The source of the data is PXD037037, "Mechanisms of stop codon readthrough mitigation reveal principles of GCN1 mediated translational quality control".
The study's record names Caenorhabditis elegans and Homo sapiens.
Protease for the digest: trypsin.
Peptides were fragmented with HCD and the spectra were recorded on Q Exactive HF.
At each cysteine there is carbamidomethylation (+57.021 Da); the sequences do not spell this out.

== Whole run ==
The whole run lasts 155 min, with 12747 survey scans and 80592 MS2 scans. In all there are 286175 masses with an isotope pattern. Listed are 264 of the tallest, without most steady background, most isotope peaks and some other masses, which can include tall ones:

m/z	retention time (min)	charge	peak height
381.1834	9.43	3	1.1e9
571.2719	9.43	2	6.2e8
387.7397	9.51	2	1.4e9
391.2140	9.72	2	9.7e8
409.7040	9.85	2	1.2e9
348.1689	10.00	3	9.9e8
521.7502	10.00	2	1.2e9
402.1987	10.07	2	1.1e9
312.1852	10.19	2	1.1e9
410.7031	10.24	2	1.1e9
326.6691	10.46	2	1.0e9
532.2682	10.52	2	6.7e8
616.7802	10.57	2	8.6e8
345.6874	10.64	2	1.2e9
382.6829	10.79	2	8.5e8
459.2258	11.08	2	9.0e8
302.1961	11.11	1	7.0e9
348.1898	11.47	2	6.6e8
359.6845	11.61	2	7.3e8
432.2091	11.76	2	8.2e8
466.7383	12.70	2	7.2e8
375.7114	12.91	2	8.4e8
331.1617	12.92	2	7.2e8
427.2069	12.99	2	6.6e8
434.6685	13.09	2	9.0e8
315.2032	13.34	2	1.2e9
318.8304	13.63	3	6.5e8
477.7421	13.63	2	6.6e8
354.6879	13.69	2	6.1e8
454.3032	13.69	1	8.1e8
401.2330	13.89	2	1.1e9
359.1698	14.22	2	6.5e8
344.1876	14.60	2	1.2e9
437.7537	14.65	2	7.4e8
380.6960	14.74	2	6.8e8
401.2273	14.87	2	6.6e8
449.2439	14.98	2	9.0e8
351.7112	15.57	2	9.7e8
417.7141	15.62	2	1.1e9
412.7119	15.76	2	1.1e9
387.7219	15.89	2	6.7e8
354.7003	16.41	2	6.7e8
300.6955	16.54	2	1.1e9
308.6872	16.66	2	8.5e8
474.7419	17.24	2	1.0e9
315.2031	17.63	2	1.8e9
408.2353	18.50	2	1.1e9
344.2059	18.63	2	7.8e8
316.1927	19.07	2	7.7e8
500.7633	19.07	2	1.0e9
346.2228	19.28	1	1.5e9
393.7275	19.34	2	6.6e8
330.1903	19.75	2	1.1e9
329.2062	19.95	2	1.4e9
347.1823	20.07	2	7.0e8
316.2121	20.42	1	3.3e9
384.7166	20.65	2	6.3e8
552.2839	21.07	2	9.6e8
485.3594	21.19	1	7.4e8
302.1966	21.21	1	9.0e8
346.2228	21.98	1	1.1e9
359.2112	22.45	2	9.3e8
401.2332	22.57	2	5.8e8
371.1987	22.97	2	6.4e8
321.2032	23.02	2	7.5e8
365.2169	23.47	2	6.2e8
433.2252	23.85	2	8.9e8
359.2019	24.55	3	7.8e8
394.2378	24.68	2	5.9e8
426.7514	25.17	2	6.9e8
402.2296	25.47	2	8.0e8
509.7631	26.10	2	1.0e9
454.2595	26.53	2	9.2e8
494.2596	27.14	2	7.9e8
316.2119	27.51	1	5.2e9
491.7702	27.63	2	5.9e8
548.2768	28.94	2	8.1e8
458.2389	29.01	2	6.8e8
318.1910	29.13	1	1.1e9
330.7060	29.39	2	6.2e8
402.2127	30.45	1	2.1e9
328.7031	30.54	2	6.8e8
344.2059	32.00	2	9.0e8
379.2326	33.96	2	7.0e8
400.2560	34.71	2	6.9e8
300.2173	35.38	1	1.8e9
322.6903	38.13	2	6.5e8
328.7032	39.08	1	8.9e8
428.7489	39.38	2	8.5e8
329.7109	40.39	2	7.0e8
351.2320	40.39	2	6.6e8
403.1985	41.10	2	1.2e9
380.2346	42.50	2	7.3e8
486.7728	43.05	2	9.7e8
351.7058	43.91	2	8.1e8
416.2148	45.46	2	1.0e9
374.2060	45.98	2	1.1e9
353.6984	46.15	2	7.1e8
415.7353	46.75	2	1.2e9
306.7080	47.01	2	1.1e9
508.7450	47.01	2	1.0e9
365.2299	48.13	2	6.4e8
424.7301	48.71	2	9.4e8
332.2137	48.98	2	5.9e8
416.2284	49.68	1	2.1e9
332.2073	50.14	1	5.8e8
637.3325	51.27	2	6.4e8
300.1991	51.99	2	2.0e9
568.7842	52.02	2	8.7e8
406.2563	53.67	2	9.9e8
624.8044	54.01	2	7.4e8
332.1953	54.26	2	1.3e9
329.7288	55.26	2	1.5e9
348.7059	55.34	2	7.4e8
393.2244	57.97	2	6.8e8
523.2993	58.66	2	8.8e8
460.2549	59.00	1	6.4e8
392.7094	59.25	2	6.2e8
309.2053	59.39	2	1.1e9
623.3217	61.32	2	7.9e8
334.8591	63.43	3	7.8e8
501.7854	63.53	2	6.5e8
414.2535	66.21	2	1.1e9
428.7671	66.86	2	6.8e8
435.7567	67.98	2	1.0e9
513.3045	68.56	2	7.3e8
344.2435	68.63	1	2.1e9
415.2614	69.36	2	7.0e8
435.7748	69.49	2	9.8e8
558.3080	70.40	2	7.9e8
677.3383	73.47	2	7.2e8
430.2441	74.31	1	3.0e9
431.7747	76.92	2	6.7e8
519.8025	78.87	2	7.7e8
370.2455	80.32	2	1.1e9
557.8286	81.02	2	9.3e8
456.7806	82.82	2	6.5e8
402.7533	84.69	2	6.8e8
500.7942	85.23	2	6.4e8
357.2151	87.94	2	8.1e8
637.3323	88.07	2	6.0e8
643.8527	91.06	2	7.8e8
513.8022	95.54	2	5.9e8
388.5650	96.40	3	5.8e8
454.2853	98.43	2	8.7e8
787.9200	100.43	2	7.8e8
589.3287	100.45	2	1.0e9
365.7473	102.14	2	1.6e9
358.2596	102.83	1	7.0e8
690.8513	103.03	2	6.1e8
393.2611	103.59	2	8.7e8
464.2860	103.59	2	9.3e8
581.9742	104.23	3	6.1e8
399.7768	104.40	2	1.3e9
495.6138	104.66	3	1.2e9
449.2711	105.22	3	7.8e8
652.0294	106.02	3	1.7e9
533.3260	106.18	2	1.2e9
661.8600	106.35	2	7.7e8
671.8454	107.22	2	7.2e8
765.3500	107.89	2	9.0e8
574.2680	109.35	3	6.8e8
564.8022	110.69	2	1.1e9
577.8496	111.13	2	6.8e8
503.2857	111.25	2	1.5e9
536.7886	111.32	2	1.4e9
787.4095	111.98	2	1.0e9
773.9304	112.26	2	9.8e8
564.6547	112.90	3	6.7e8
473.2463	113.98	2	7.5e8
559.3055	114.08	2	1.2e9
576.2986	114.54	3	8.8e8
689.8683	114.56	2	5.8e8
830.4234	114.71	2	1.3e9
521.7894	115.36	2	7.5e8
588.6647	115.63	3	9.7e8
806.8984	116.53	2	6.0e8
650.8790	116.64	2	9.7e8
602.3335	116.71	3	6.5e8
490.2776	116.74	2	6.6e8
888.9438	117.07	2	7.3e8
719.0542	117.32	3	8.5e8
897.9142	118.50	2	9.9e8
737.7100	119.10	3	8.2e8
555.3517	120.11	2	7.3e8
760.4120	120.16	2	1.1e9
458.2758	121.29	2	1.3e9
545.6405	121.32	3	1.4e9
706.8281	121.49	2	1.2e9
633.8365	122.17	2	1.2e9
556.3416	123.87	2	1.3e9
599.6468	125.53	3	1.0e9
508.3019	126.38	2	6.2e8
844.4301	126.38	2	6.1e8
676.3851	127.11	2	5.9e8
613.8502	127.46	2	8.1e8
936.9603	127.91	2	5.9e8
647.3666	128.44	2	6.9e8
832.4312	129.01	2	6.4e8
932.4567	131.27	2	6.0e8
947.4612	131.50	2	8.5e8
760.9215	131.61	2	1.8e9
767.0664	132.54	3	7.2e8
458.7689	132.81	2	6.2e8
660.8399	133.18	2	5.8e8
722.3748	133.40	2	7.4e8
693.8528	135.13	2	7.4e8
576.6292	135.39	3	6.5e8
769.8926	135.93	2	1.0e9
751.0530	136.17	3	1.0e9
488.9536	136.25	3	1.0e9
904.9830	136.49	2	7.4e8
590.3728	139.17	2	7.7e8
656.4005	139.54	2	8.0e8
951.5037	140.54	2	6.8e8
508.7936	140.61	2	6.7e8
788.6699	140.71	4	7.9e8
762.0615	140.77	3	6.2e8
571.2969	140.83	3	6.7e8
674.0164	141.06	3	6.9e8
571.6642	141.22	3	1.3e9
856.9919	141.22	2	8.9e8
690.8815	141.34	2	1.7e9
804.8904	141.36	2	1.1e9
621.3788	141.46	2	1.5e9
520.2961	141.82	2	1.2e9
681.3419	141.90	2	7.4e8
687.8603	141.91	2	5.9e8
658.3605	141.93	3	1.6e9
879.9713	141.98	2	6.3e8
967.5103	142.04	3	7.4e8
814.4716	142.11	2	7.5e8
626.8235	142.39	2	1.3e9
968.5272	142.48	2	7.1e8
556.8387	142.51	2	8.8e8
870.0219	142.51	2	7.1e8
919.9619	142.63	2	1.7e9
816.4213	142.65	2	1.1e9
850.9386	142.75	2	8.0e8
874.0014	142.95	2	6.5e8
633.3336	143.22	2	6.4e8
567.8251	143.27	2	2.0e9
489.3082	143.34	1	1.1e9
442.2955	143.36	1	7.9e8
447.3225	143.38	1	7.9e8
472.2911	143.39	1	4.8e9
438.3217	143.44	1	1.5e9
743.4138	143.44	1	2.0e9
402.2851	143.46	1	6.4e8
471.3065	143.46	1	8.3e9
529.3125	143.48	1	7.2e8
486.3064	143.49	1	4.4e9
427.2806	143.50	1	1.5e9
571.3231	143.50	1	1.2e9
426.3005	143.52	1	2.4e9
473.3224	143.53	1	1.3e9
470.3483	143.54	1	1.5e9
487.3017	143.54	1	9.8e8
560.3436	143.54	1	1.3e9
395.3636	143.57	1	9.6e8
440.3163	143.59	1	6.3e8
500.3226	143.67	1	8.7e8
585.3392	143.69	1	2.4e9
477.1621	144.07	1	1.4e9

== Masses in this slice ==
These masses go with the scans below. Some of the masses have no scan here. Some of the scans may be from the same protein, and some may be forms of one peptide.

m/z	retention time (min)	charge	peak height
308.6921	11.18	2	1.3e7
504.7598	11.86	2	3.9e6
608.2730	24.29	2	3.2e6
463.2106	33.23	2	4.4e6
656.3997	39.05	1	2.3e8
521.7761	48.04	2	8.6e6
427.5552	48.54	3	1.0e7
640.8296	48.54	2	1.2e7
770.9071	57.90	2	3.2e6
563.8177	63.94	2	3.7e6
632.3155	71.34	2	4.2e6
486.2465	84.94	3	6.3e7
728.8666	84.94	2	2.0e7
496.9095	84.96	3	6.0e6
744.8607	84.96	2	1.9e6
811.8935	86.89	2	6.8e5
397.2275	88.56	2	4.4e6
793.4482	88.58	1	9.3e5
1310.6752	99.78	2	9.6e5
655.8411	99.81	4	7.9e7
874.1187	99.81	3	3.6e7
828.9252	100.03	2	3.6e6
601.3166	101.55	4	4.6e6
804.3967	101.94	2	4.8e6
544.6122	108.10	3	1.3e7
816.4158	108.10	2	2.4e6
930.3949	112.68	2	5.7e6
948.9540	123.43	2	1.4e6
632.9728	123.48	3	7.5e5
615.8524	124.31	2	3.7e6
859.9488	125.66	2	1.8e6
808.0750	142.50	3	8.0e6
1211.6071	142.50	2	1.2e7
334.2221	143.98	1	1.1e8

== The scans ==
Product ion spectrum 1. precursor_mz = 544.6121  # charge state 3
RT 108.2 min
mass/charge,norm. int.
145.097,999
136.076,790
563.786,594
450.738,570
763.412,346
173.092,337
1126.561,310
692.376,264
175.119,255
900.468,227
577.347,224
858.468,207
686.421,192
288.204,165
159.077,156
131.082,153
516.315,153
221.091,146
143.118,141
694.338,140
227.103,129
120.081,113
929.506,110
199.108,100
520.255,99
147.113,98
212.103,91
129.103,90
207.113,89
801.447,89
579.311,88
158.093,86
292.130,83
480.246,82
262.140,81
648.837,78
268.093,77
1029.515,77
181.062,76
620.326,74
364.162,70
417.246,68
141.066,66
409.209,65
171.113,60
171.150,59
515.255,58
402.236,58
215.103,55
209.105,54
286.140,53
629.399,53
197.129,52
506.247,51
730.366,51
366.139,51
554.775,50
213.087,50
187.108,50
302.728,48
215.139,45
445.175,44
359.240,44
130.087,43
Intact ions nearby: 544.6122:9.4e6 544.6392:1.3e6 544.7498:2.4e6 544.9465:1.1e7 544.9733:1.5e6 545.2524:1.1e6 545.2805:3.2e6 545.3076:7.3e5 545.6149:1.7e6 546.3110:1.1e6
Fragment assignments: 175.12 y1 | 288.20 y2 | 359.24 y3 | 577.35 y5 | 692.38 y6 | 763.41 y7 | 900.47 y8 | 450.74 y8++ | 1029.52 y9 | 515.26 y9++ | 1126.56 y10 | 563.79 y10++ | 620.33 y11++ | 648.84 y12++ | 730.37 y13++ | 173.09 b2 | 158.09 y1-NH3 | 554.78 y10-H2O++ | 145.10 a2 | 143.12 internal-GL-CO | 171.11 internal-GL | 199.11 internal-PE-CO | 209.11 internal-HA | 221.09 internal-YG | 227.10 internal-PE | 292.13 internal-AYG | 364.16 internal-PEH | 120.08 imm F | 136.08 imm Y
Best match: TAYGLPEHADAFALR
Certainty: 99%
Source protein: Glucosidase II subunit alpha (aagr-3, Q9U3F8)

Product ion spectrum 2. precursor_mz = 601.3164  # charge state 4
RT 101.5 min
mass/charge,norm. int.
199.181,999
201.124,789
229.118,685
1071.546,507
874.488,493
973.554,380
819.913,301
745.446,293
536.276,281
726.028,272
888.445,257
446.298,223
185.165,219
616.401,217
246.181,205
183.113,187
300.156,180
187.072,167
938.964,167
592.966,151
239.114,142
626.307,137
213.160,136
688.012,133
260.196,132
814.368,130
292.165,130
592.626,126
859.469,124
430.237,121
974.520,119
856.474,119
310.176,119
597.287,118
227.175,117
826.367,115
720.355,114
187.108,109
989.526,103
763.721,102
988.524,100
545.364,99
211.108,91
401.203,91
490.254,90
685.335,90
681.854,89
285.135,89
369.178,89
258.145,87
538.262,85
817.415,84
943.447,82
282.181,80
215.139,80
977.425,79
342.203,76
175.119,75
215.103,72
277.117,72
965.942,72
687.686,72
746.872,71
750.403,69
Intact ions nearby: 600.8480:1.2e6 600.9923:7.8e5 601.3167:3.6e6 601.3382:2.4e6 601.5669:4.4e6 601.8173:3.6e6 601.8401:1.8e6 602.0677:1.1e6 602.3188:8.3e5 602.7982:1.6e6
Fragment assignments: 246.18 y2 | 859.47 y7 | 430.24 y7++ | 1071.55 y9 | 536.28 y9++ | 681.85 y11++ | 819.91 y13++ | 888.45 y14++ | 592.63 y14+++ | 938.96 y15++ | 626.31 y15+++ | 687.69 y17+++ | 726.03 y18+++ | 763.72 y19+++ | 227.18 b2 | 342.20 b3 | 199.18 a2 | 300.16 internal-IDA | 401.20 internal-DALT | 592.97 y14+++ M+1
Best match: LIDALTHFEYKPDQAREEVK
Certainty: 99%
Source protein: U3 small nucleolar ribonucleoprotein protein MPP10 (CELE_Y75B8A.7, Q9XW58)

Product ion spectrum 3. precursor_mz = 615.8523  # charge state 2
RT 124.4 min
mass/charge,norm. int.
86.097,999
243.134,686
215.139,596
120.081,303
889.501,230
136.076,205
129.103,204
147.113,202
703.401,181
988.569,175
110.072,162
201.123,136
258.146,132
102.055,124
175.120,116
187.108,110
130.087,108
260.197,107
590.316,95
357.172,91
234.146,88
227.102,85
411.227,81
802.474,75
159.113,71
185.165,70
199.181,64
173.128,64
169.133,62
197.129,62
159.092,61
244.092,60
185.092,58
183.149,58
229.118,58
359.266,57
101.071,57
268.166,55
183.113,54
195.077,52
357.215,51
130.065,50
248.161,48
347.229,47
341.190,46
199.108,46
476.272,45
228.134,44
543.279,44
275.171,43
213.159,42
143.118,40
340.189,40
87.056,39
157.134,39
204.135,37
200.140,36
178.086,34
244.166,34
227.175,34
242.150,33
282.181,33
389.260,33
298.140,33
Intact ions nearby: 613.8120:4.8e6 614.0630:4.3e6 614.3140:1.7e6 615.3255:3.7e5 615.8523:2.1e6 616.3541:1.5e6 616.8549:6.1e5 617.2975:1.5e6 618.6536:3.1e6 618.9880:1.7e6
Fragment assignments: 147.11 y1 | 234.15 y2 | 347.23 y3 | 476.27 y4 | 590.32 y5 | 703.40 y6 | 802.47 y7 | 889.50 y8 | 988.57 y9 | 243.13 b2 | 129.10 y1-H2O | 130.09 y1-NH3 | 411.23 b4-H2O | 215.14 a2 | 159.11 internal-VS-CO | 173.13 internal-LS-CO | 183.11 internal-LS-H2O | 185.17 internal-VL-CO | 187.11 internal-VS | 200.14 internal-LN-CO | 201.12 internal-LS | 213.16 internal-VL | 228.13 internal-LN | 229.12 internal-EV | 244.09 internal-NE | 86.10 imm L/I | 87.06 imm N | 102.06 imm E
Best match: LEVSVLNELSK
Certainty: 99%
Source protein: non-specific serine/threonine protein kinase (ttbk-8.2, Q18553)

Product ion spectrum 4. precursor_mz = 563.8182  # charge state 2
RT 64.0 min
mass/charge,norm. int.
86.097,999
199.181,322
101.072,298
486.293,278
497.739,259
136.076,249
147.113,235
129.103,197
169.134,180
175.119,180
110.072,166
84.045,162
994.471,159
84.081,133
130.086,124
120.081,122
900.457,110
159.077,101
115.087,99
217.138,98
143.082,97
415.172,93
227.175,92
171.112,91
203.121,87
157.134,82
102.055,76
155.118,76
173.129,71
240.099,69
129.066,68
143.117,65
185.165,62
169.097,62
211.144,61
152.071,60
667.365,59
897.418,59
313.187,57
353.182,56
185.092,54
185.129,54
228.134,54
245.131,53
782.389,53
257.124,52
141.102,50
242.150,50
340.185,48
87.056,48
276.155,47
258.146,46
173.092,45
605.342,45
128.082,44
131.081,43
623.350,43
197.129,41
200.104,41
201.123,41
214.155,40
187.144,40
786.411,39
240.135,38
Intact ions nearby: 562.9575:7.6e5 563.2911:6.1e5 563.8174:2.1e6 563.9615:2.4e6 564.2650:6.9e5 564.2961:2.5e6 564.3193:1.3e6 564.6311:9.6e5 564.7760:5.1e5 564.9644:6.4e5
Fragment assignments: 147.11 y1 | 276.16 y2 | 486.29 y4 | 623.35 y5 | 786.41 y6 | 900.46 y7 | 227.18 b2 | 129.10 y1-H2O | 130.09 y1-NH3 | 258.15 y2-H2O | 605.34 y5-H2O | 199.18 a2 | 340.19 internal-PLE | 415.17 internal-NYH | 84.05 imm E-H2O | 84.08 imm K-NH3 | 86.10 imm L/I | 87.06 imm N | 102.06 imm E | 110.07 imm H | 136.08 imm Y
Best match: LLNYHPLEK
Certainty: 99%
Source protein: DNA-directed RNA polymerases I, II, and III subunit RPABC5 (rpb-10, Q9GR61)
Probably co-isolated: AAQQLALPDDQQHVR, charge 3, m/z 563.96; its peaks: 143.08 b2 | 175.12 y1 | 667.37 y5 | 782.39 y6 | 897.42 y7 | 994.47 y8

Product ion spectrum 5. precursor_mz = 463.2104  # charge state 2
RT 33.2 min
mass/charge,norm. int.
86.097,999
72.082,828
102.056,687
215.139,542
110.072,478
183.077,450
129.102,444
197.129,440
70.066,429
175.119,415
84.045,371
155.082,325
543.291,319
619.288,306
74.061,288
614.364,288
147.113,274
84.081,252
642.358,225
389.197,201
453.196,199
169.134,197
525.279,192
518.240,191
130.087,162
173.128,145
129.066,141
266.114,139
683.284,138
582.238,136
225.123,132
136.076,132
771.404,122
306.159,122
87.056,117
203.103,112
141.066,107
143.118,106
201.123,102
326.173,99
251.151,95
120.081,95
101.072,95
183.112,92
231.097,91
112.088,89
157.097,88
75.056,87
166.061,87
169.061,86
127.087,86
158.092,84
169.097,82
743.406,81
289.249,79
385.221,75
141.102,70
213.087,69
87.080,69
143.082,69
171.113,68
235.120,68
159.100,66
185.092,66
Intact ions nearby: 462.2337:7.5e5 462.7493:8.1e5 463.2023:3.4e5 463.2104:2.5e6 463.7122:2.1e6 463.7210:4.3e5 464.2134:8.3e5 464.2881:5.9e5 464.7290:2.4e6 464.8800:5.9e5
Fragment assignments: 175.12 y1 | 306.16 y2 | 453.20 y3 | 582.24 y4 | 683.28 y5 | 158.09 y1-NH3 | 389.20 y3-CH4SO | 518.24 y4-CH4SO | 619.29 y5-CH4SO | 225.12 b2-H2O | 326.17 b3-H2O | 102.06 a1 | 215.14 a2 | 74.06 imm T | 84.05 imm E-H2O | 86.10 imm L/I | 112.09 imm R-NH3
Best match: ELTEM(+15.99)MR
Certainty: 95%
Lower-ranked matches: ELTEMM(+15.99)R (confidence 5%)
The doubt is over which residue is modified.
Source protein: OCIA domain-containing protein (CELE_F48C1.6, O01572)

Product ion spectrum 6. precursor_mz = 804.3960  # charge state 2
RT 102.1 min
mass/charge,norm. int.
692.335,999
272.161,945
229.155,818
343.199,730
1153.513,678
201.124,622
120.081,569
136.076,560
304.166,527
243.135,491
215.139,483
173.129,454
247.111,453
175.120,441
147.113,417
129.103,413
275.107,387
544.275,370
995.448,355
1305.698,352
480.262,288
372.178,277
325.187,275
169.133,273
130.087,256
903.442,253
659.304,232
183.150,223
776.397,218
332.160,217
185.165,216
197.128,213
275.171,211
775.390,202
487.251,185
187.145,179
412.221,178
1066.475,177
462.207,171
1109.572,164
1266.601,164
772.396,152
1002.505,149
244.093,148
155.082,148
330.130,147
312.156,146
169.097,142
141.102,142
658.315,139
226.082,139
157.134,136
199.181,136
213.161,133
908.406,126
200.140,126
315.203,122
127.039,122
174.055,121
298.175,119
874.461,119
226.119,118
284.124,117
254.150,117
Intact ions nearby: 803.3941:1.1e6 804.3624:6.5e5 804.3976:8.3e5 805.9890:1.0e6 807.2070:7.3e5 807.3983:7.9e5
Fragment assignments: 147.11 y1 | 275.17 y3 | 487.25 y5 | 544.28 y6 | 658.32 y7 | 243.14 b2 | 372.18 b3 | 129.10 y1-H2O | 130.09 y1-NH3 | 200.14 y2-H2O | 201.12 y2-NH3 | 215.14 a2 | 244.09 internal-DGA | 330.13 internal-EEA | 136.08 imm Y
Best match: IEEAYVMLNGPDGAK with an M+1 precursor
Certainty: 70%
Lower-ranked matches: IEEAYVMLN(+0.98)GPDGAK (confidence 30%)
The 1 Da shift has two readings: isotope or deamidation.
Source protein: arginine kinase (argk-1, O45518)

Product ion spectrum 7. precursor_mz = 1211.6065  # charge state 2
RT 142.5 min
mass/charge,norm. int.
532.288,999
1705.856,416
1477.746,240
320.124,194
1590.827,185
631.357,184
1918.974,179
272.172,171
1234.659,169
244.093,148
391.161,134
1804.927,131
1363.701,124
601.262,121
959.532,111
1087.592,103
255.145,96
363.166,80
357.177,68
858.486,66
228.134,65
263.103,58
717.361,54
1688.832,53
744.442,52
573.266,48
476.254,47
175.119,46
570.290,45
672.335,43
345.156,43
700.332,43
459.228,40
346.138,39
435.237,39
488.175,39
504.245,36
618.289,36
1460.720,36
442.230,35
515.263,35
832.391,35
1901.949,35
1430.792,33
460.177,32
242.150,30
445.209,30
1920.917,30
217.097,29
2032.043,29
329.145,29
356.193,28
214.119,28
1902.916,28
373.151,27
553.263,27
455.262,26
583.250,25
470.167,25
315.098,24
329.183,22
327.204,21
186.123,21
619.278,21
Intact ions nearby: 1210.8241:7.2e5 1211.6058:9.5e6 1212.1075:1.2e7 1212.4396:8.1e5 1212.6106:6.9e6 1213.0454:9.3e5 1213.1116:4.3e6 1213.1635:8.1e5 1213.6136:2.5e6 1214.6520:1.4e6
Fragment assignments: 175.12 y1 | 272.17 y2 | 435.24 y3 | 532.29 y4 | 631.36 y5 | 744.44 y6 | 858.49 y7 | 959.53 y8 | 1087.59 y9 | 1234.66 y10 | 1363.70 y11 | 1477.75 y12 | 1590.83 y13 | 1705.86 y14 | 1804.93 y15 | 1918.97 y16 | 2032.04 y17 | 263.10 b2 | 320.12 b3 | 391.16 b4 | 504.25 b5 | 618.29 b6 | 717.36 b7 | 832.39 b8 | 255.15 y2-NH3 | 515.26 y4-NH3 | 1460.72 y12-NH3 | 1688.83 y14-NH3 | 1901.95 y16-NH3 | 373.15 b4-H2O | 601.26 b6-NH3 | 700.33 b7-NH3 | 363.17 a4 | 476.25 a5 | 186.12 internal-NV-CO | 214.12 internal-NV | 228.13 internal-LN | 242.15 internal-GAL | 244.09 internal-NE | 327.20 internal-LNV | 329.15 internal-NVD | 329.18 internal-TNL | 356.19 internal-GALN | 357.18 internal-LNE | 442.23 internal-LNVD
Best match: FDGALNVDLNEFQTNLVPYPR
Certainty: 99%
Source protein: Tubulin alpha-2 chain (tba-2, P34690) (or a close relative)

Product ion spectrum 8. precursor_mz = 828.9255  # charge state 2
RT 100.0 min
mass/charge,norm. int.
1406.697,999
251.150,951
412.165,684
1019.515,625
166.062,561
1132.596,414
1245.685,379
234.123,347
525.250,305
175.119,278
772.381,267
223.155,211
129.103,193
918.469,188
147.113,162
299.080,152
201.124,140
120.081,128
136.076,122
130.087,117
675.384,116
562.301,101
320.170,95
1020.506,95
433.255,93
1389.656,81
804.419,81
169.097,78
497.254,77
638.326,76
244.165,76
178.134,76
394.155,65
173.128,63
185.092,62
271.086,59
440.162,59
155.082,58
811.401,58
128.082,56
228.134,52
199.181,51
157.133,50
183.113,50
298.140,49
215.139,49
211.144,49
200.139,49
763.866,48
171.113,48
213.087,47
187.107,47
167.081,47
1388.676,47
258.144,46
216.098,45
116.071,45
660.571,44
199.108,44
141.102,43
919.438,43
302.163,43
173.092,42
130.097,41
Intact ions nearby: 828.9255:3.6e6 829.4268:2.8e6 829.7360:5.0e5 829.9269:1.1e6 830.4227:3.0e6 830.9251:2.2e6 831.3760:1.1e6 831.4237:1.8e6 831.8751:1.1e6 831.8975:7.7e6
Fragment assignments: nothing assigned
Best match: unassigned

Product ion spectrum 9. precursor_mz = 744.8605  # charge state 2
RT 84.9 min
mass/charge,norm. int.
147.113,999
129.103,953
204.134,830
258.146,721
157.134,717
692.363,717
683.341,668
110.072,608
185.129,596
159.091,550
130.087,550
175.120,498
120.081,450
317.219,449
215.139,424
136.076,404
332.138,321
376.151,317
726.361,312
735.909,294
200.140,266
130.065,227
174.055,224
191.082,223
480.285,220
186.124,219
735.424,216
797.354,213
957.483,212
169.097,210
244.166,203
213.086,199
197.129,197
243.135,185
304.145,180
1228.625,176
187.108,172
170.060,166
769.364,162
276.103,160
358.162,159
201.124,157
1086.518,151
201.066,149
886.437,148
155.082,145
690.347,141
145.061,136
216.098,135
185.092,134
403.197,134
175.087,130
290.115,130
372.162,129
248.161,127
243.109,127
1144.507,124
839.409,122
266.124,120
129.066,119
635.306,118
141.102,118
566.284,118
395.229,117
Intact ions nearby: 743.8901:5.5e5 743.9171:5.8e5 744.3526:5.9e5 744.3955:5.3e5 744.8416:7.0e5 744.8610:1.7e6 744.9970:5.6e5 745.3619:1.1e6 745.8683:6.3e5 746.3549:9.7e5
Fragment assignments: 147.11 y1 | 204.13 y2 | 317.22 y3 | 480.29 y4 | 692.36 y6 | 886.44 y8 | 957.48 y9 | 1086.52 y10 | 185.13 b2 | 403.20 b3 | 797.35 b7 | 129.10 y1-H2O | 130.09 y1-NH3 | 186.12 y2-H2O | 187.11 y2-NH3 | 157.13 a2 | 769.36 a7 | 129.07 internal-AG | 185.09 internal-PD-CO | 213.09 internal-PD | 266.12 internal-AGH | 290.12 internal-AW(+31.99) | 376.15 internal-PDY | 110.07 imm H | 136.08 imm Y | 159.09 imm W
Best match: IAW(+31.99)EAGHPDYLGK
Certainty: 90%
Source protein: glycogenin glucosyltransferase (gyg-2, O45819)

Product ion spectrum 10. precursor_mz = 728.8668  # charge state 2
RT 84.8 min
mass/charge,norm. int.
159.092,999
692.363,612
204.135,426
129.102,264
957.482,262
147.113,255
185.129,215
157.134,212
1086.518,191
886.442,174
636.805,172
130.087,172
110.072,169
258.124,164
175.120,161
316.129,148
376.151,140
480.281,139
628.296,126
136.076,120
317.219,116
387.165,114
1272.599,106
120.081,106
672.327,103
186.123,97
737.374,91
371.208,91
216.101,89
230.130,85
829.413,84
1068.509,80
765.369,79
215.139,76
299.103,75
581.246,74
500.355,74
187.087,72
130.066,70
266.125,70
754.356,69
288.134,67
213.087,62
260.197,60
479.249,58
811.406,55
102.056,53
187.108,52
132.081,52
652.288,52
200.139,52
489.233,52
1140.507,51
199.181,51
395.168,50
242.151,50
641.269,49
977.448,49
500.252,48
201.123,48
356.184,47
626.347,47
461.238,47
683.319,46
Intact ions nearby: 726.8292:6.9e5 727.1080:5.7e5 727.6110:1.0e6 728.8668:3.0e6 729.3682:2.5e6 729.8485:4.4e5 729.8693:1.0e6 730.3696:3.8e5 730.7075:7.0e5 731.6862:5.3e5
Relative to scan 9, the neutral mass is about 31.99 Da lighter. The peaks in common include scan 9's y1, y2, y3, y4, y6, y8, y9 and y10. Moved by the same mass: that scan's b3 to 371.21, b7 to 765.37.
Fragment assignments: 147.11 y1 | 204.14 y2 | 317.22 y3 | 480.28 y4 | 692.36 y6 | 829.41 y7 | 886.44 y8 | 957.48 y9 | 479.25 y9++ | 1086.52 y10 | 1272.60 y11 | 636.81 y11++ | 672.33 y12++ | 185.13 b2 | 371.21 b3 | 500.25 b4 | 765.37 b7 | 977.45 b9 | 489.23 b9++ | 1140.51 b10 | 129.10 y1-H2O | 130.09 y1-NH3 | 186.12 y2-H2O | 187.11 y2-NH3 | 811.41 y7-H2O | 1068.51 y10-H2O | 628.30 y11-NH3++ | 157.13 a2 | 737.37 a7 | 213.09 internal-PD | 230.13 internal-AW-CO | 258.12 internal-AW | 266.13 internal-AGH | 288.13 internal-WE-CO | 316.13 internal-WE | 376.15 internal-PDY | 387.17 internal-AWE | 395.17 internal-EAGH | 102.06 imm E | 110.07 imm H | 136.08 imm Y | 159.09 imm W
Best match: IAWEAGHPDYLGK
Certainty: 99%
Source protein: glycogenin glucosyltransferase (gyg-2, O45819)

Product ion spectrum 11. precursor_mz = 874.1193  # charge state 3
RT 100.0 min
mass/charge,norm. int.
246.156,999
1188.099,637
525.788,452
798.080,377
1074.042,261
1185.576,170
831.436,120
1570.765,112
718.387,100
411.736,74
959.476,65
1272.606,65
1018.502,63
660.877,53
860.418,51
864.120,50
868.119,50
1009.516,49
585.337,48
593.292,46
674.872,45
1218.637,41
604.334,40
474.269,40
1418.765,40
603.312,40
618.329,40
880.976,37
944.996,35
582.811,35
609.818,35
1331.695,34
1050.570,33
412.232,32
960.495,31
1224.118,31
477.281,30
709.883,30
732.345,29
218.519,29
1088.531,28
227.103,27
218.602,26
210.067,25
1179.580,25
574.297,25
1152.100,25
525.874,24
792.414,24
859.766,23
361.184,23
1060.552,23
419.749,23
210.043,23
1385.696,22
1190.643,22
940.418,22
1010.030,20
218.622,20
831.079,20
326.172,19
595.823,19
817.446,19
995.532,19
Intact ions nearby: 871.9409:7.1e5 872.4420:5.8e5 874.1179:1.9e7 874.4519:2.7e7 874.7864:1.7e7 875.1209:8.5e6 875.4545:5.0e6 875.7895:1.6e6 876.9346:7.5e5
Fragment assignments: 246.16 y2 | 361.18 y3 | 474.27 y4 | 603.31 y5 | 732.35 y6 | 860.42 y7 | 959.48 y8 | 1088.53 y9 | 1185.58 y10 | 593.29 y10++ | 1272.61 y11 | 1385.70 y12 | 1570.77 y14 | 1018.50 y18++ | 798.08 y21+++ | 585.34 b5 | 419.75 b7++ | 1050.57 b9 | 525.79 b9++ | 582.81 b10++ | 618.33 b11++ | 674.87 b12++ | 718.39 b13++ | 831.44 b15++ | 880.98 b16++ | 945.00 b17++ | 1009.52 b18++ | 1074.04 b19++ | 1188.10 b21++ | 574.30 b10-NH3++ | 1218.64 b11-NH3 | 609.82 b11-NH3++ | 1331.70 b12-NH3 | 709.88 b13-NH3++ | 1179.58 b21-NH3++ | 868.12 p-H2O+++ | 227.10 internal-PE | 326.17 internal-PEV
Best match: LDSLRPRPDNALSPEVQEEIDAR
Certainty: 99%
Source protein: Cytochrome c oxidase polypeptide VIIc (CELE_F29B9.11, Q9GYI1)

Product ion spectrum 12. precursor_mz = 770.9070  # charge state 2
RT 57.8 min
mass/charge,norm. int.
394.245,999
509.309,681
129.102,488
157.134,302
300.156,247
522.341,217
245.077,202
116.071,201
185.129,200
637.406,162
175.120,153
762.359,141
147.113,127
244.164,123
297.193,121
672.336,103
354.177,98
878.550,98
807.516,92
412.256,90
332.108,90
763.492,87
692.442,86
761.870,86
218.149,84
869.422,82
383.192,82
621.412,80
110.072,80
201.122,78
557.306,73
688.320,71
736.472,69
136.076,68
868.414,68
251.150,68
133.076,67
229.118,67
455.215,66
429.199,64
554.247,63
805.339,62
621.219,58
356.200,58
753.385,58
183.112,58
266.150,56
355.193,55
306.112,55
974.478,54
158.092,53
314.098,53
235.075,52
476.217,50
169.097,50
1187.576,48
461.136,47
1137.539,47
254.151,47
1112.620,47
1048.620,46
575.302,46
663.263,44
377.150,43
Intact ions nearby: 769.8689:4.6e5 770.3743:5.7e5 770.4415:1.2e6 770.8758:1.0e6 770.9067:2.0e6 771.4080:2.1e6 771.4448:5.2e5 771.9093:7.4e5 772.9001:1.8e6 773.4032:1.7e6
Fragment assignments: 116.07 y1 | 244.16 y2 | 412.26 y4 | 509.31 y5 | 637.41 y6 | 736.47 y7 | 807.52 y8 | 878.55 y9 | 1112.62 y11 | 185.13 b2 | 300.16 b3 | 429.20 b4 | 663.26 b6 | 805.34 b8 | 297.19 y3-H2O | 394.25 y4-H2O | 1048.62 y11-CH4SO | 157.13 a2 | 266.15 internal-PPA | 306.11 internal-SM(+15.99)A | 314.10 internal-DES-H2O | 332.11 internal-DES | 377.15 internal-SM(+15.99)AA
Best match: ALDESM(+15.99)AAVKPPAKP
Certainty: 99%
Source protein: glycogenin glucosyltransferase (gyg-2, O45819)

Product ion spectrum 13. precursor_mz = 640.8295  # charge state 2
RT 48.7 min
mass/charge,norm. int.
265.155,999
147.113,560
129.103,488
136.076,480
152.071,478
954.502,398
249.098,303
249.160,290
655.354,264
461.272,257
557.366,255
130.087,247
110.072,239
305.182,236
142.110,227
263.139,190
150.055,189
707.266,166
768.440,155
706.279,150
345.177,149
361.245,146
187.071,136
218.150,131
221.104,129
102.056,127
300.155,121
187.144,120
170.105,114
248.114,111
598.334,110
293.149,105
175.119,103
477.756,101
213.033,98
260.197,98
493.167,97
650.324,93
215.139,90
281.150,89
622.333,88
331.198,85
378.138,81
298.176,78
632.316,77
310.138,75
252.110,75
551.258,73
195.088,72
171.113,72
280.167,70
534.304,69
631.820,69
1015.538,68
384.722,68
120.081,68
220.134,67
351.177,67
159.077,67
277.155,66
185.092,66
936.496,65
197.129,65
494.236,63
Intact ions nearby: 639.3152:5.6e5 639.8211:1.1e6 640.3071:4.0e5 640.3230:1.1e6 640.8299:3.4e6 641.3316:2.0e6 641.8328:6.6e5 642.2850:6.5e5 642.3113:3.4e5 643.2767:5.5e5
Fragment assignments: 147.11 y1 | 260.20 y2 | 361.25 y3 | 557.37 y5 | 1015.54 y9 | 129.10 y1-H2O | 130.09 y1-NH3 | 248.11 b2-H2O | 249.10 b2-NH3 | 378.14 b3-NH3 | 493.17 b4-NH3 | 706.28 b6-H2O | 707.27 b6-NH3 | 631.82 p-H2O++ | 632.32 p-NH3++ | 280.17 internal-PVT-H2O | 298.18 internal-PVT | 102.06 imm E | 110.07 imm H
Best match: QHEDVDPVTIK
Certainty: 99%
Source protein: arginine kinase (argk-1, O45518)

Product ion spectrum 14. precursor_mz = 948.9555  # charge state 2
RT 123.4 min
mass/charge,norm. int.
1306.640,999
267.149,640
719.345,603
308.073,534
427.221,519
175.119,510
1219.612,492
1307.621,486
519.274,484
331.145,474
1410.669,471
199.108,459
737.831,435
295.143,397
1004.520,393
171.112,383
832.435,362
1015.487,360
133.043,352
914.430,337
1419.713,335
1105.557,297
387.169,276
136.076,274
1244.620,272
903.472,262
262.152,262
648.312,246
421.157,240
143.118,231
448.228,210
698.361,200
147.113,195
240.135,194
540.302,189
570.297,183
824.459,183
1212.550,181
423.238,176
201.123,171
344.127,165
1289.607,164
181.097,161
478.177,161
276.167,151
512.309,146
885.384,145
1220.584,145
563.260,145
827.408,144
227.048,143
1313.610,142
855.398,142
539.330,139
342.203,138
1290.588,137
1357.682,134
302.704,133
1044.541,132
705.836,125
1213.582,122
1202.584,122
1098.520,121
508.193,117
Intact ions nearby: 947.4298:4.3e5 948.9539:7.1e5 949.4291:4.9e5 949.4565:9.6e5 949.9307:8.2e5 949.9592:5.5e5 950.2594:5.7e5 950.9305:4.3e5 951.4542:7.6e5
Fragment assignments: 175.12 y1 | 262.15 y2 | 448.23 y3 | 519.27 y4 | 648.31 y5 | 719.35 y6 | 832.44 y7 | 903.47 y8 | 1004.52 y9 | 1105.56 y10 | 1219.61 y11 | 1306.64 y12 | 1419.71 y13 | 171.11 b2 | 331.15 b3 | 478.18 b4 | 1202.58 y11-NH3 | 1289.61 y12-NH3 | 855.40 y15-NH3++ | 143.12 a2 | 201.12 internal-LS | 308.07 internal-CM(+15.99) | 387.17 internal-EAW | 421.16 internal-CM(+15.99)L | 508.19 internal-CM(+15.99)LS | 133.04 imm C(cam)
Best match: AVCM(+15.99)LSNTTAIAEAWSR
Certainty: 99%
Source protein: Tubulin alpha-2 chain (tba-2, P34690)
Probably co-isolated: FFEPTNM(+15.99)TSEQFFTR, charge 2, m/z 949.43; its peaks: 276.17 y2 | 295.14 b2 | 423.24 y3 | 698.36 y5 | 827.41 y6 | 1015.49 y8

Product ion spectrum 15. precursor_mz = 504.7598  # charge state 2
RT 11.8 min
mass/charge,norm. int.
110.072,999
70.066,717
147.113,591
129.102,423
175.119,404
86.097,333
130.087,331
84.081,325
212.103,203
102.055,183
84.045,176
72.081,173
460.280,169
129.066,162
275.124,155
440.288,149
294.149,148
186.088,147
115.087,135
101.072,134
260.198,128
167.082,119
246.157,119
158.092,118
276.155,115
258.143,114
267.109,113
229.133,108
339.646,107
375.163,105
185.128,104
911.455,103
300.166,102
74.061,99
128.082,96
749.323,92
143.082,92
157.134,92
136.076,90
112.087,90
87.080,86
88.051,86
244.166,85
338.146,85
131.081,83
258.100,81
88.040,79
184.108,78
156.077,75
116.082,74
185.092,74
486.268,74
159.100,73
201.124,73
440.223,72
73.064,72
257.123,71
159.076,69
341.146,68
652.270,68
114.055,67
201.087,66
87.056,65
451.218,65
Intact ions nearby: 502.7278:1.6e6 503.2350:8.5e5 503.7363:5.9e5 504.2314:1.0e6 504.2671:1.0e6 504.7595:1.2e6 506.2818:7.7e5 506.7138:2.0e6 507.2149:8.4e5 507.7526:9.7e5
Fragment assignments: 147.11 y1 | 260.20 y2 | 460.28 y4 | 911.46 y8 | 212.10 b2 | 341.15 b3 | 275.12 b5++ | 339.65 b6++ | 749.32 b7 | 375.16 b7++ | 129.10 y1-H2O | 130.09 y1-NH3 | 184.11 a2 | 157.13 internal-AI-CO | 185.13 internal-AI | 201.09 internal-EA | 267.11 internal-HE | 338.15 internal-EAH | 70.07 imm P | 84.05 imm E-H2O | 84.08 imm K-NH3 | 86.10 imm L/I | 87.06 imm N | 102.06 imm E | 110.07 imm H
Best match: PNEAHEAIK
Certainty: 99%
Source protein: U3 small nucleolar ribonucleoprotein protein MPP10 (CELE_Y75B8A.7, Q9XW58)

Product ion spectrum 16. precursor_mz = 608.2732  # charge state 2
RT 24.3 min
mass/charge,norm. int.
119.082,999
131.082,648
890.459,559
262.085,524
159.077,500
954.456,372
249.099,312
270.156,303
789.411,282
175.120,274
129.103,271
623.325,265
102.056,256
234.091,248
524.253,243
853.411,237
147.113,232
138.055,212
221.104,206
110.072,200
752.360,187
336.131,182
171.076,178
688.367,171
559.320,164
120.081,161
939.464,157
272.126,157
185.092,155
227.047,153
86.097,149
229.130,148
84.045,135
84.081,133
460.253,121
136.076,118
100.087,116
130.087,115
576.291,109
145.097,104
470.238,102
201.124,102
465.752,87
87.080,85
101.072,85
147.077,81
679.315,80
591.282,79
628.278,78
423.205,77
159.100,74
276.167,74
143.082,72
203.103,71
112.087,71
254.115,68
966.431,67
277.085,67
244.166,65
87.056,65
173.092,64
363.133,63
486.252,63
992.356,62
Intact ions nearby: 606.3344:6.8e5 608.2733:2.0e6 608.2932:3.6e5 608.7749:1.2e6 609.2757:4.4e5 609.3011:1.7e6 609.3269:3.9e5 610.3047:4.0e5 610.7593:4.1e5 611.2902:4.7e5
Fragment assignments: 175.12 y1 | 276.17 y2 | 423.21 y3 | 524.25 y4 | 623.33 y5 | 752.36 y6 | 853.41 y7 | 954.46 y8 | 262.09 b2 | 363.13 b3 | 460.25 y4-CH4SO | 559.32 y5-CH4SO | 688.37 y6-CH4SO | 789.41 y7-CH4SO | 890.46 y8-CH4SO | 234.09 a2 | 84.05 imm E-H2O | 102.06 imm E | 112.09 imm R-NH3
Best match: TCTTEVTM(+15.99)TR
Certainty: 99%
Source protein: OCIA domain-containing protein (CELE_F48C1.6, O01572)

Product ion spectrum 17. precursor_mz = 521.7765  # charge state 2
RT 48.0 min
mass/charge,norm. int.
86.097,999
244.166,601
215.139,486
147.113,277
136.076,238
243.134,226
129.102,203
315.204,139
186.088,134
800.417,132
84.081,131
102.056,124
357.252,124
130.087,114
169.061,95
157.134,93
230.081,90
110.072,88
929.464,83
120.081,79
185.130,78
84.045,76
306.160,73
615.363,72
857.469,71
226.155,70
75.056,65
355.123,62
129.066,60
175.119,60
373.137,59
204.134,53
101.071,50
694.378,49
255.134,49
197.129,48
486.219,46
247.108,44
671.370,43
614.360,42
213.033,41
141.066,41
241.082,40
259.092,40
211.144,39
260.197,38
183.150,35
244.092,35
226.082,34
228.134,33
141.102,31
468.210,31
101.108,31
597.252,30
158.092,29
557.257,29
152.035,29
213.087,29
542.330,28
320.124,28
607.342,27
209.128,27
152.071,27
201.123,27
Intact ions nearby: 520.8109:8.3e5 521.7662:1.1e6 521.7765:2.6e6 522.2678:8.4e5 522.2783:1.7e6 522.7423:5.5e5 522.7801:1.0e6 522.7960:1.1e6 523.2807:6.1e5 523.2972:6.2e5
Fragment assignments: 147.11 y1 | 244.17 y2 | 315.20 y3 | 542.33 y5 | 671.37 y6 | 800.42 y7 | 929.46 y8 | 243.13 b2 | 129.10 y1-H2O | 130.09 y1-NH3 | 226.16 y2-H2O | 597.25 b5-H2O | 215.14 a2 | 157.13 internal-LA-CO | 185.13 internal-LA | 226.08 internal-EN-H2O | 228.13 internal-NL | 241.08 internal-EE-H2O | 244.09 internal-EN | 259.09 internal-EE | 355.12 internal-EEN-H2O | 373.14 internal-EEN | 486.22 internal-EENL | 84.05 imm E-H2O | 84.08 imm K-NH3 | 86.10 imm L/I | 101.11 imm K | 102.06 imm E
Best match: LEEENLAPK
Certainty: 99%
Source protein: U3 small nucleolar ribonucleoprotein protein MPP10 (CELE_Y75B8A.7, Q9XW58)

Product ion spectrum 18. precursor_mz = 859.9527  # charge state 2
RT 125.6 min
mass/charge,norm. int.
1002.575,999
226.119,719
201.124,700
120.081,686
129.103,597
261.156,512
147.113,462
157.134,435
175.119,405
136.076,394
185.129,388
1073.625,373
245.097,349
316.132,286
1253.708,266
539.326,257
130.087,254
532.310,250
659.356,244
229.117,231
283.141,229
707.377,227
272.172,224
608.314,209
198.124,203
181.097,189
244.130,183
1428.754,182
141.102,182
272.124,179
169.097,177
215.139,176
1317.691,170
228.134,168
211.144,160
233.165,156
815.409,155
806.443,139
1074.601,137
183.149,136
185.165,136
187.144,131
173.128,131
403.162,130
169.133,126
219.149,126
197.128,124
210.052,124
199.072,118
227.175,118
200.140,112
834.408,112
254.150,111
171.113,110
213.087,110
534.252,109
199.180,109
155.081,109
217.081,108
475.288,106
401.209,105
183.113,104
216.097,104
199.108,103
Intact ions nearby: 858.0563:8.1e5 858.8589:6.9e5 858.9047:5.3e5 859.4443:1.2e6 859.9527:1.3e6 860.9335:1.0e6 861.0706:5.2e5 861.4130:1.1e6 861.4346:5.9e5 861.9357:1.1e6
Fragment assignments: 175.12 y1 | 608.31 y5 | 707.38 y6 | 806.44 y7 | 1002.58 y9 | 1073.63 y10 | 1317.69 y12 | 659.36 y12++ | 185.13 b2 | 401.21 b4 | 1253.71 y12-CH4SO | 815.41 y15-NH3++ | 157.13 a2 | 316.13 internal-PM(+15.99)A | 120.08 imm F
Best match: ALESPM(+15.99)APVVVFATNR with an M+1 precursor
Certainty: 90%
Lower-ranked matches: ALESP(+15.99)MAPVVVFATNR with an M+1 precursor (confidence 5%)
The doubt is over which residue is modified.
Source protein: RuvB-like 1 (ruvb-1, O17607)

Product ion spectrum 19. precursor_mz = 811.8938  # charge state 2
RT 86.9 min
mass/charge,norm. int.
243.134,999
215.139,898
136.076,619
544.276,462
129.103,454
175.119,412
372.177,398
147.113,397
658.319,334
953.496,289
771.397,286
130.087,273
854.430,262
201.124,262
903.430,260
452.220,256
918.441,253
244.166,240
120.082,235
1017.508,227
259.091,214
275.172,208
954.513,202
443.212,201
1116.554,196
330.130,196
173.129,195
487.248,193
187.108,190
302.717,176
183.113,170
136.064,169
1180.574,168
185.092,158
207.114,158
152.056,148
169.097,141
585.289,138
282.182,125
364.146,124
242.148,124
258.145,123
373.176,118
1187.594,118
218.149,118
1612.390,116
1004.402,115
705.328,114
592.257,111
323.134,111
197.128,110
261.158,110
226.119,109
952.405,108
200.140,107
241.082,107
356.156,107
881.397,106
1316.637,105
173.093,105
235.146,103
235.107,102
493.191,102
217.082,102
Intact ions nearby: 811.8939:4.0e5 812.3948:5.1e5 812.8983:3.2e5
Fragment assignments: 147.11 y1 | 218.15 y2 | 275.17 y3 | 487.25 y5 | 544.28 y6 | 658.32 y7 | 771.40 y8 | 918.44 y9 | 1017.51 y10 | 1180.57 y11 | 243.13 b2 | 372.18 b3 | 443.21 b4 | 129.10 y1-H2O | 130.09 y1-NH3 | 200.14 y2-H2O | 201.12 y2-NH3 | 258.15 y3-NH3 | 373.18 y4-NH3 | 215.14 a2 | 207.11 internal-AY-CO | 235.11 internal-AY | 241.08 internal-EE-H2O | 259.09 internal-EE | 330.13 internal-EEA | 493.19 internal-EEAY | 136.08 imm Y
Best match: IEEAYVM(+15.99)LNGPDGAK
Certainty: 99%
Source protein: arginine kinase (argk-1, O45518)

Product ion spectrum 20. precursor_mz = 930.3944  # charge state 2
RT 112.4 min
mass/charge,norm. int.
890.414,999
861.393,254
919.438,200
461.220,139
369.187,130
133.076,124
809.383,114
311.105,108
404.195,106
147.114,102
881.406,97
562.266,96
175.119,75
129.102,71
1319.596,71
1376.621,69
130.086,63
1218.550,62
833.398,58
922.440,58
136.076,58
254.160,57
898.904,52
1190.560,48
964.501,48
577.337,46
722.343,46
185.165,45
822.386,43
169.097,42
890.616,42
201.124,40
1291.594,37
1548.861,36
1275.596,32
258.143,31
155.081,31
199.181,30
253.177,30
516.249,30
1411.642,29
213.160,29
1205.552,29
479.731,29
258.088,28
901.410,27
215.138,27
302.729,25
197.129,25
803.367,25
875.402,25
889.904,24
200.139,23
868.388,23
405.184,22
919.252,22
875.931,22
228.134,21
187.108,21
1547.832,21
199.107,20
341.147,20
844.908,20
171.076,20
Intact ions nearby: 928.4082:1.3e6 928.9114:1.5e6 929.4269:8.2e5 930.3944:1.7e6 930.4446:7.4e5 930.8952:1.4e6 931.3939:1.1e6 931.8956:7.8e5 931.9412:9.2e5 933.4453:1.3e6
Fragment assignments: nothing assigned
Best match: none found

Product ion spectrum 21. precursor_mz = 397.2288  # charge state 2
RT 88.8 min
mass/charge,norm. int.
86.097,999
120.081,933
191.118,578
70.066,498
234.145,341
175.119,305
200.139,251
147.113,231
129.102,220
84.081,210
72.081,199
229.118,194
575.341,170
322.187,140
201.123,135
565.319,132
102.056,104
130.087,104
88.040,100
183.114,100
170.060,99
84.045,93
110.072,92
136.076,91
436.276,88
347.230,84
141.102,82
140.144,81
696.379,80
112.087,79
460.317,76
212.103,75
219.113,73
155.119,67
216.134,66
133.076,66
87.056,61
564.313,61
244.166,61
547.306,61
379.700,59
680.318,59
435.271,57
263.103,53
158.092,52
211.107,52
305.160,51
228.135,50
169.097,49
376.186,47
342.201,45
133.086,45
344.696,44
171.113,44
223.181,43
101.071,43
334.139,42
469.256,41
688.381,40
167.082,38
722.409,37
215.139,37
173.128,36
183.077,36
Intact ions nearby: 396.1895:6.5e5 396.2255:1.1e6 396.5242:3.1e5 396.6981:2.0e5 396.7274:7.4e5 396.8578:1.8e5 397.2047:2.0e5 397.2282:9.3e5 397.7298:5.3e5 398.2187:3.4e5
Fragment assignments: 147.11 y1 | 234.15 y2 | 347.23 y3 | 460.32 y4 | 575.34 y5 | 722.41 y6 | 219.11 b2 | 334.14 b3 | 129.10 y1-H2O | 130.09 y1-NH3 | 216.13 y2-H2O | 191.12 a2 | 173.13 internal-LS-CO | 183.11 internal-LS-H2O | 201.12 internal-LS | 229.12 internal-DL | 263.10 internal-FD | 342.20 internal-DLL | 376.19 internal-FDL | 84.08 imm K-NH3 | 86.10 imm L/I | 88.04 imm D | 120.08 imm F
Best match: AFDLLSK
Certainty: 99%
Source protein: RuvB-like 1 (ruvb-1, O17607)

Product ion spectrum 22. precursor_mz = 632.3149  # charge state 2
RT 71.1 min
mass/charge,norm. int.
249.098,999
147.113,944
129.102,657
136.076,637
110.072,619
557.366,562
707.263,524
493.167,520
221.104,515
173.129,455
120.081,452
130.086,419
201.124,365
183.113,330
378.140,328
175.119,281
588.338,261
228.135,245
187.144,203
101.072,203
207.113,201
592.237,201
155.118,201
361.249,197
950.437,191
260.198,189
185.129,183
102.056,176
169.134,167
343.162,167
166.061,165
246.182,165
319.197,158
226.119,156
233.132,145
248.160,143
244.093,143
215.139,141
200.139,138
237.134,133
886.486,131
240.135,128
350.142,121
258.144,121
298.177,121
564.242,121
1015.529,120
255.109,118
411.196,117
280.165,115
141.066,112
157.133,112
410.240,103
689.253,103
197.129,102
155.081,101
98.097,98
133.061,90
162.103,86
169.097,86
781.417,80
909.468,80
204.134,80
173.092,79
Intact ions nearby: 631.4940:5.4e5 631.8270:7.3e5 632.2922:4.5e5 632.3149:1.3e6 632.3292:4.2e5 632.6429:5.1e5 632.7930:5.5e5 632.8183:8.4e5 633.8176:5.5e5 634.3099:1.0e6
Relative to scan 13, the neutral mass is about 17.03 Da lighter. The peaks in common include that scan's y1, y2, y3, y5 and y9.
Fragment assignments: 147.11 y1 | 260.20 y2 | 361.25 y3 | 557.37 y5 | 886.49 y8 | 1015.53 y9 | 249.10 b2 | 378.14 b3 | 493.17 b4 | 592.24 b5 | 707.26 b6 | 129.10 y1-H2O | 130.09 y1-NH3 | 689.25 b6-H2O | 221.10 a2 | 350.14 a3 | 564.24 a5 | 169.13 internal-PV-CO | 173.13 internal-VT-CO | 183.11 internal-VT-H2O | 187.14 internal-TI-CO | 197.13 internal-PV | 201.12 internal-VT | 215.14 internal-TI | 280.17 internal-PVT-H2O | 298.18 internal-PVT | 101.07 imm Q | 102.06 imm E | 110.07 imm H
Best match: (-17.03)-QHEDVDPVTIK
Certainty: 99%
Source protein: arginine kinase (argk-1, O45518)

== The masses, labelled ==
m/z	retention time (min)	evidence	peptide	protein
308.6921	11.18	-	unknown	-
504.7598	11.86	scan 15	PNEAHEAIK	U3 small nucleolar ribonucleoprotein protein MPP10 (Q9XW58)
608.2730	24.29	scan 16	TCTTEVTM(+15.99)TR	OCIA domain-containing protein (O01572)
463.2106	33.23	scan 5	ELTEM(+15.99)MR (site uncertain)	OCIA domain-containing protein (O01572)
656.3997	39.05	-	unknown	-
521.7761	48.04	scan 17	LEEENLAPK	U3 small nucleolar ribonucleoprotein protein MPP10 (Q9XW58)
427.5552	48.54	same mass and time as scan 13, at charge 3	QHEDVDPVTIK	argk-1
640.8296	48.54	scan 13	QHEDVDPVTIK	argk-1
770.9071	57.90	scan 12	ALDESM(+15.99)AAVKPPAKP	gyg-2
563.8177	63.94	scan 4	LLNYHPLEK	rpb-10
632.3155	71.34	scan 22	(-17.03)-QHEDVDPVTIK	argk-1
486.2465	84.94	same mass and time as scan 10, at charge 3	IAWEAGHPDYLGK	gyg-2
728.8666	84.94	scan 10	IAWEAGHPDYLGK	gyg-2
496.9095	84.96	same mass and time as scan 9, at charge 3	IAW(+31.99)EAGHPDYLGK	gyg-2
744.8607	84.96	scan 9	IAW(+31.99)EAGHPDYLGK	gyg-2
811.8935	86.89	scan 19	IEEAYVM(+15.99)LNGPDGAK	argk-1
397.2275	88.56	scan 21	AFDLLSK	ruvb-1
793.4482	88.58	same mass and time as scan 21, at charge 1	AFDLLSK	ruvb-1
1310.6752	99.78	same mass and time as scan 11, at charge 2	LDSLRPRPDNALSPEVQEEIDAR	Cytochrome c oxidase polypeptide VIIc (Q9GYI1)
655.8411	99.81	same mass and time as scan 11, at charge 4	LDSLRPRPDNALSPEVQEEIDAR	Cytochrome c oxidase polypeptide VIIc (Q9GYI1)
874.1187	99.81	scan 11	LDSLRPRPDNALSPEVQEEIDAR	Cytochrome c oxidase polypeptide VIIc (Q9GYI1)
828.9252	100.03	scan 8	unknown	-
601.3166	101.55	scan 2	LIDALTHFEYKPDQAREEVK	U3 small nucleolar ribonucleoprotein protein MPP10 (Q9XW58)
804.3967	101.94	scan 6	IEEAYVMLNGPDGAK with an M+1 precursor (uncertain)	argk-1
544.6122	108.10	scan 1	TAYGLPEHADAFALR	aagr-3
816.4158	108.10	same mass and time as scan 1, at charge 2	TAYGLPEHADAFALR	aagr-3
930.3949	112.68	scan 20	unknown	-
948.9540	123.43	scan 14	AVCM(+15.99)LSNTTAIAEAWSR	tba-2
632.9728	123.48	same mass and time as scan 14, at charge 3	AVCM(+15.99)LSNTTAIAEAWSR	tba-2
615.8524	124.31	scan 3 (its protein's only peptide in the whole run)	LEVSVLNELSK	ttbk-8.2 (rests on one peptide)
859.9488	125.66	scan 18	ALESPM(+15.99)APVVVFATNR with an M+1 precursor (site uncertain)	ruvb-1
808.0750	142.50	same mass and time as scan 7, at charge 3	FDGALNVDLNEFQTNLVPYPR	tba-2 (or a close relative)
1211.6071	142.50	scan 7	FDGALNVDLNEFQTNLVPYPR	tba-2 (or a close relative)
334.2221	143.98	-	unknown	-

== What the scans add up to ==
- Scans 2, 15 and 17: 3 peptides of U3 small nucleolar ribonucleoprotein protein MPP10 (CELE_Y75B8A.7, Q9XW58). These scans cover residues 350-358, 470-478 and 487-506 of its 648 residues.
- Scans 5 and 16: 2 peptides of OCIA domain-containing protein (CELE_F48C1.6, O01572). These scans cover residues 41-57 of its 245 residues.
- Scans 6, 13, 19 and 22: 2 peptides of arginine kinase (argk-1, O45518). These scans cover residues 10-20 and 22-36 of its 372 residues.
- Scans 7 and 14: 2 peptides of Tubulin alpha-2 chain (tba-2, P34690). These scans cover residues 242-262 and 372-388 of its 448 residues. 1 of the peptides could also come from a close relative.
- Scans 9, 10 and 12: 2 peptides of glycogenin glucosyltransferase (gyg-2, O45819). These scans cover residues 265-277 and 286-300 of its 300 residues.
- Scans 18 and 21: 2 peptides of RuvB-like 1 (ruvb-1, O17607). These scans cover residues 337-352 and 408-414 of its 476 residues.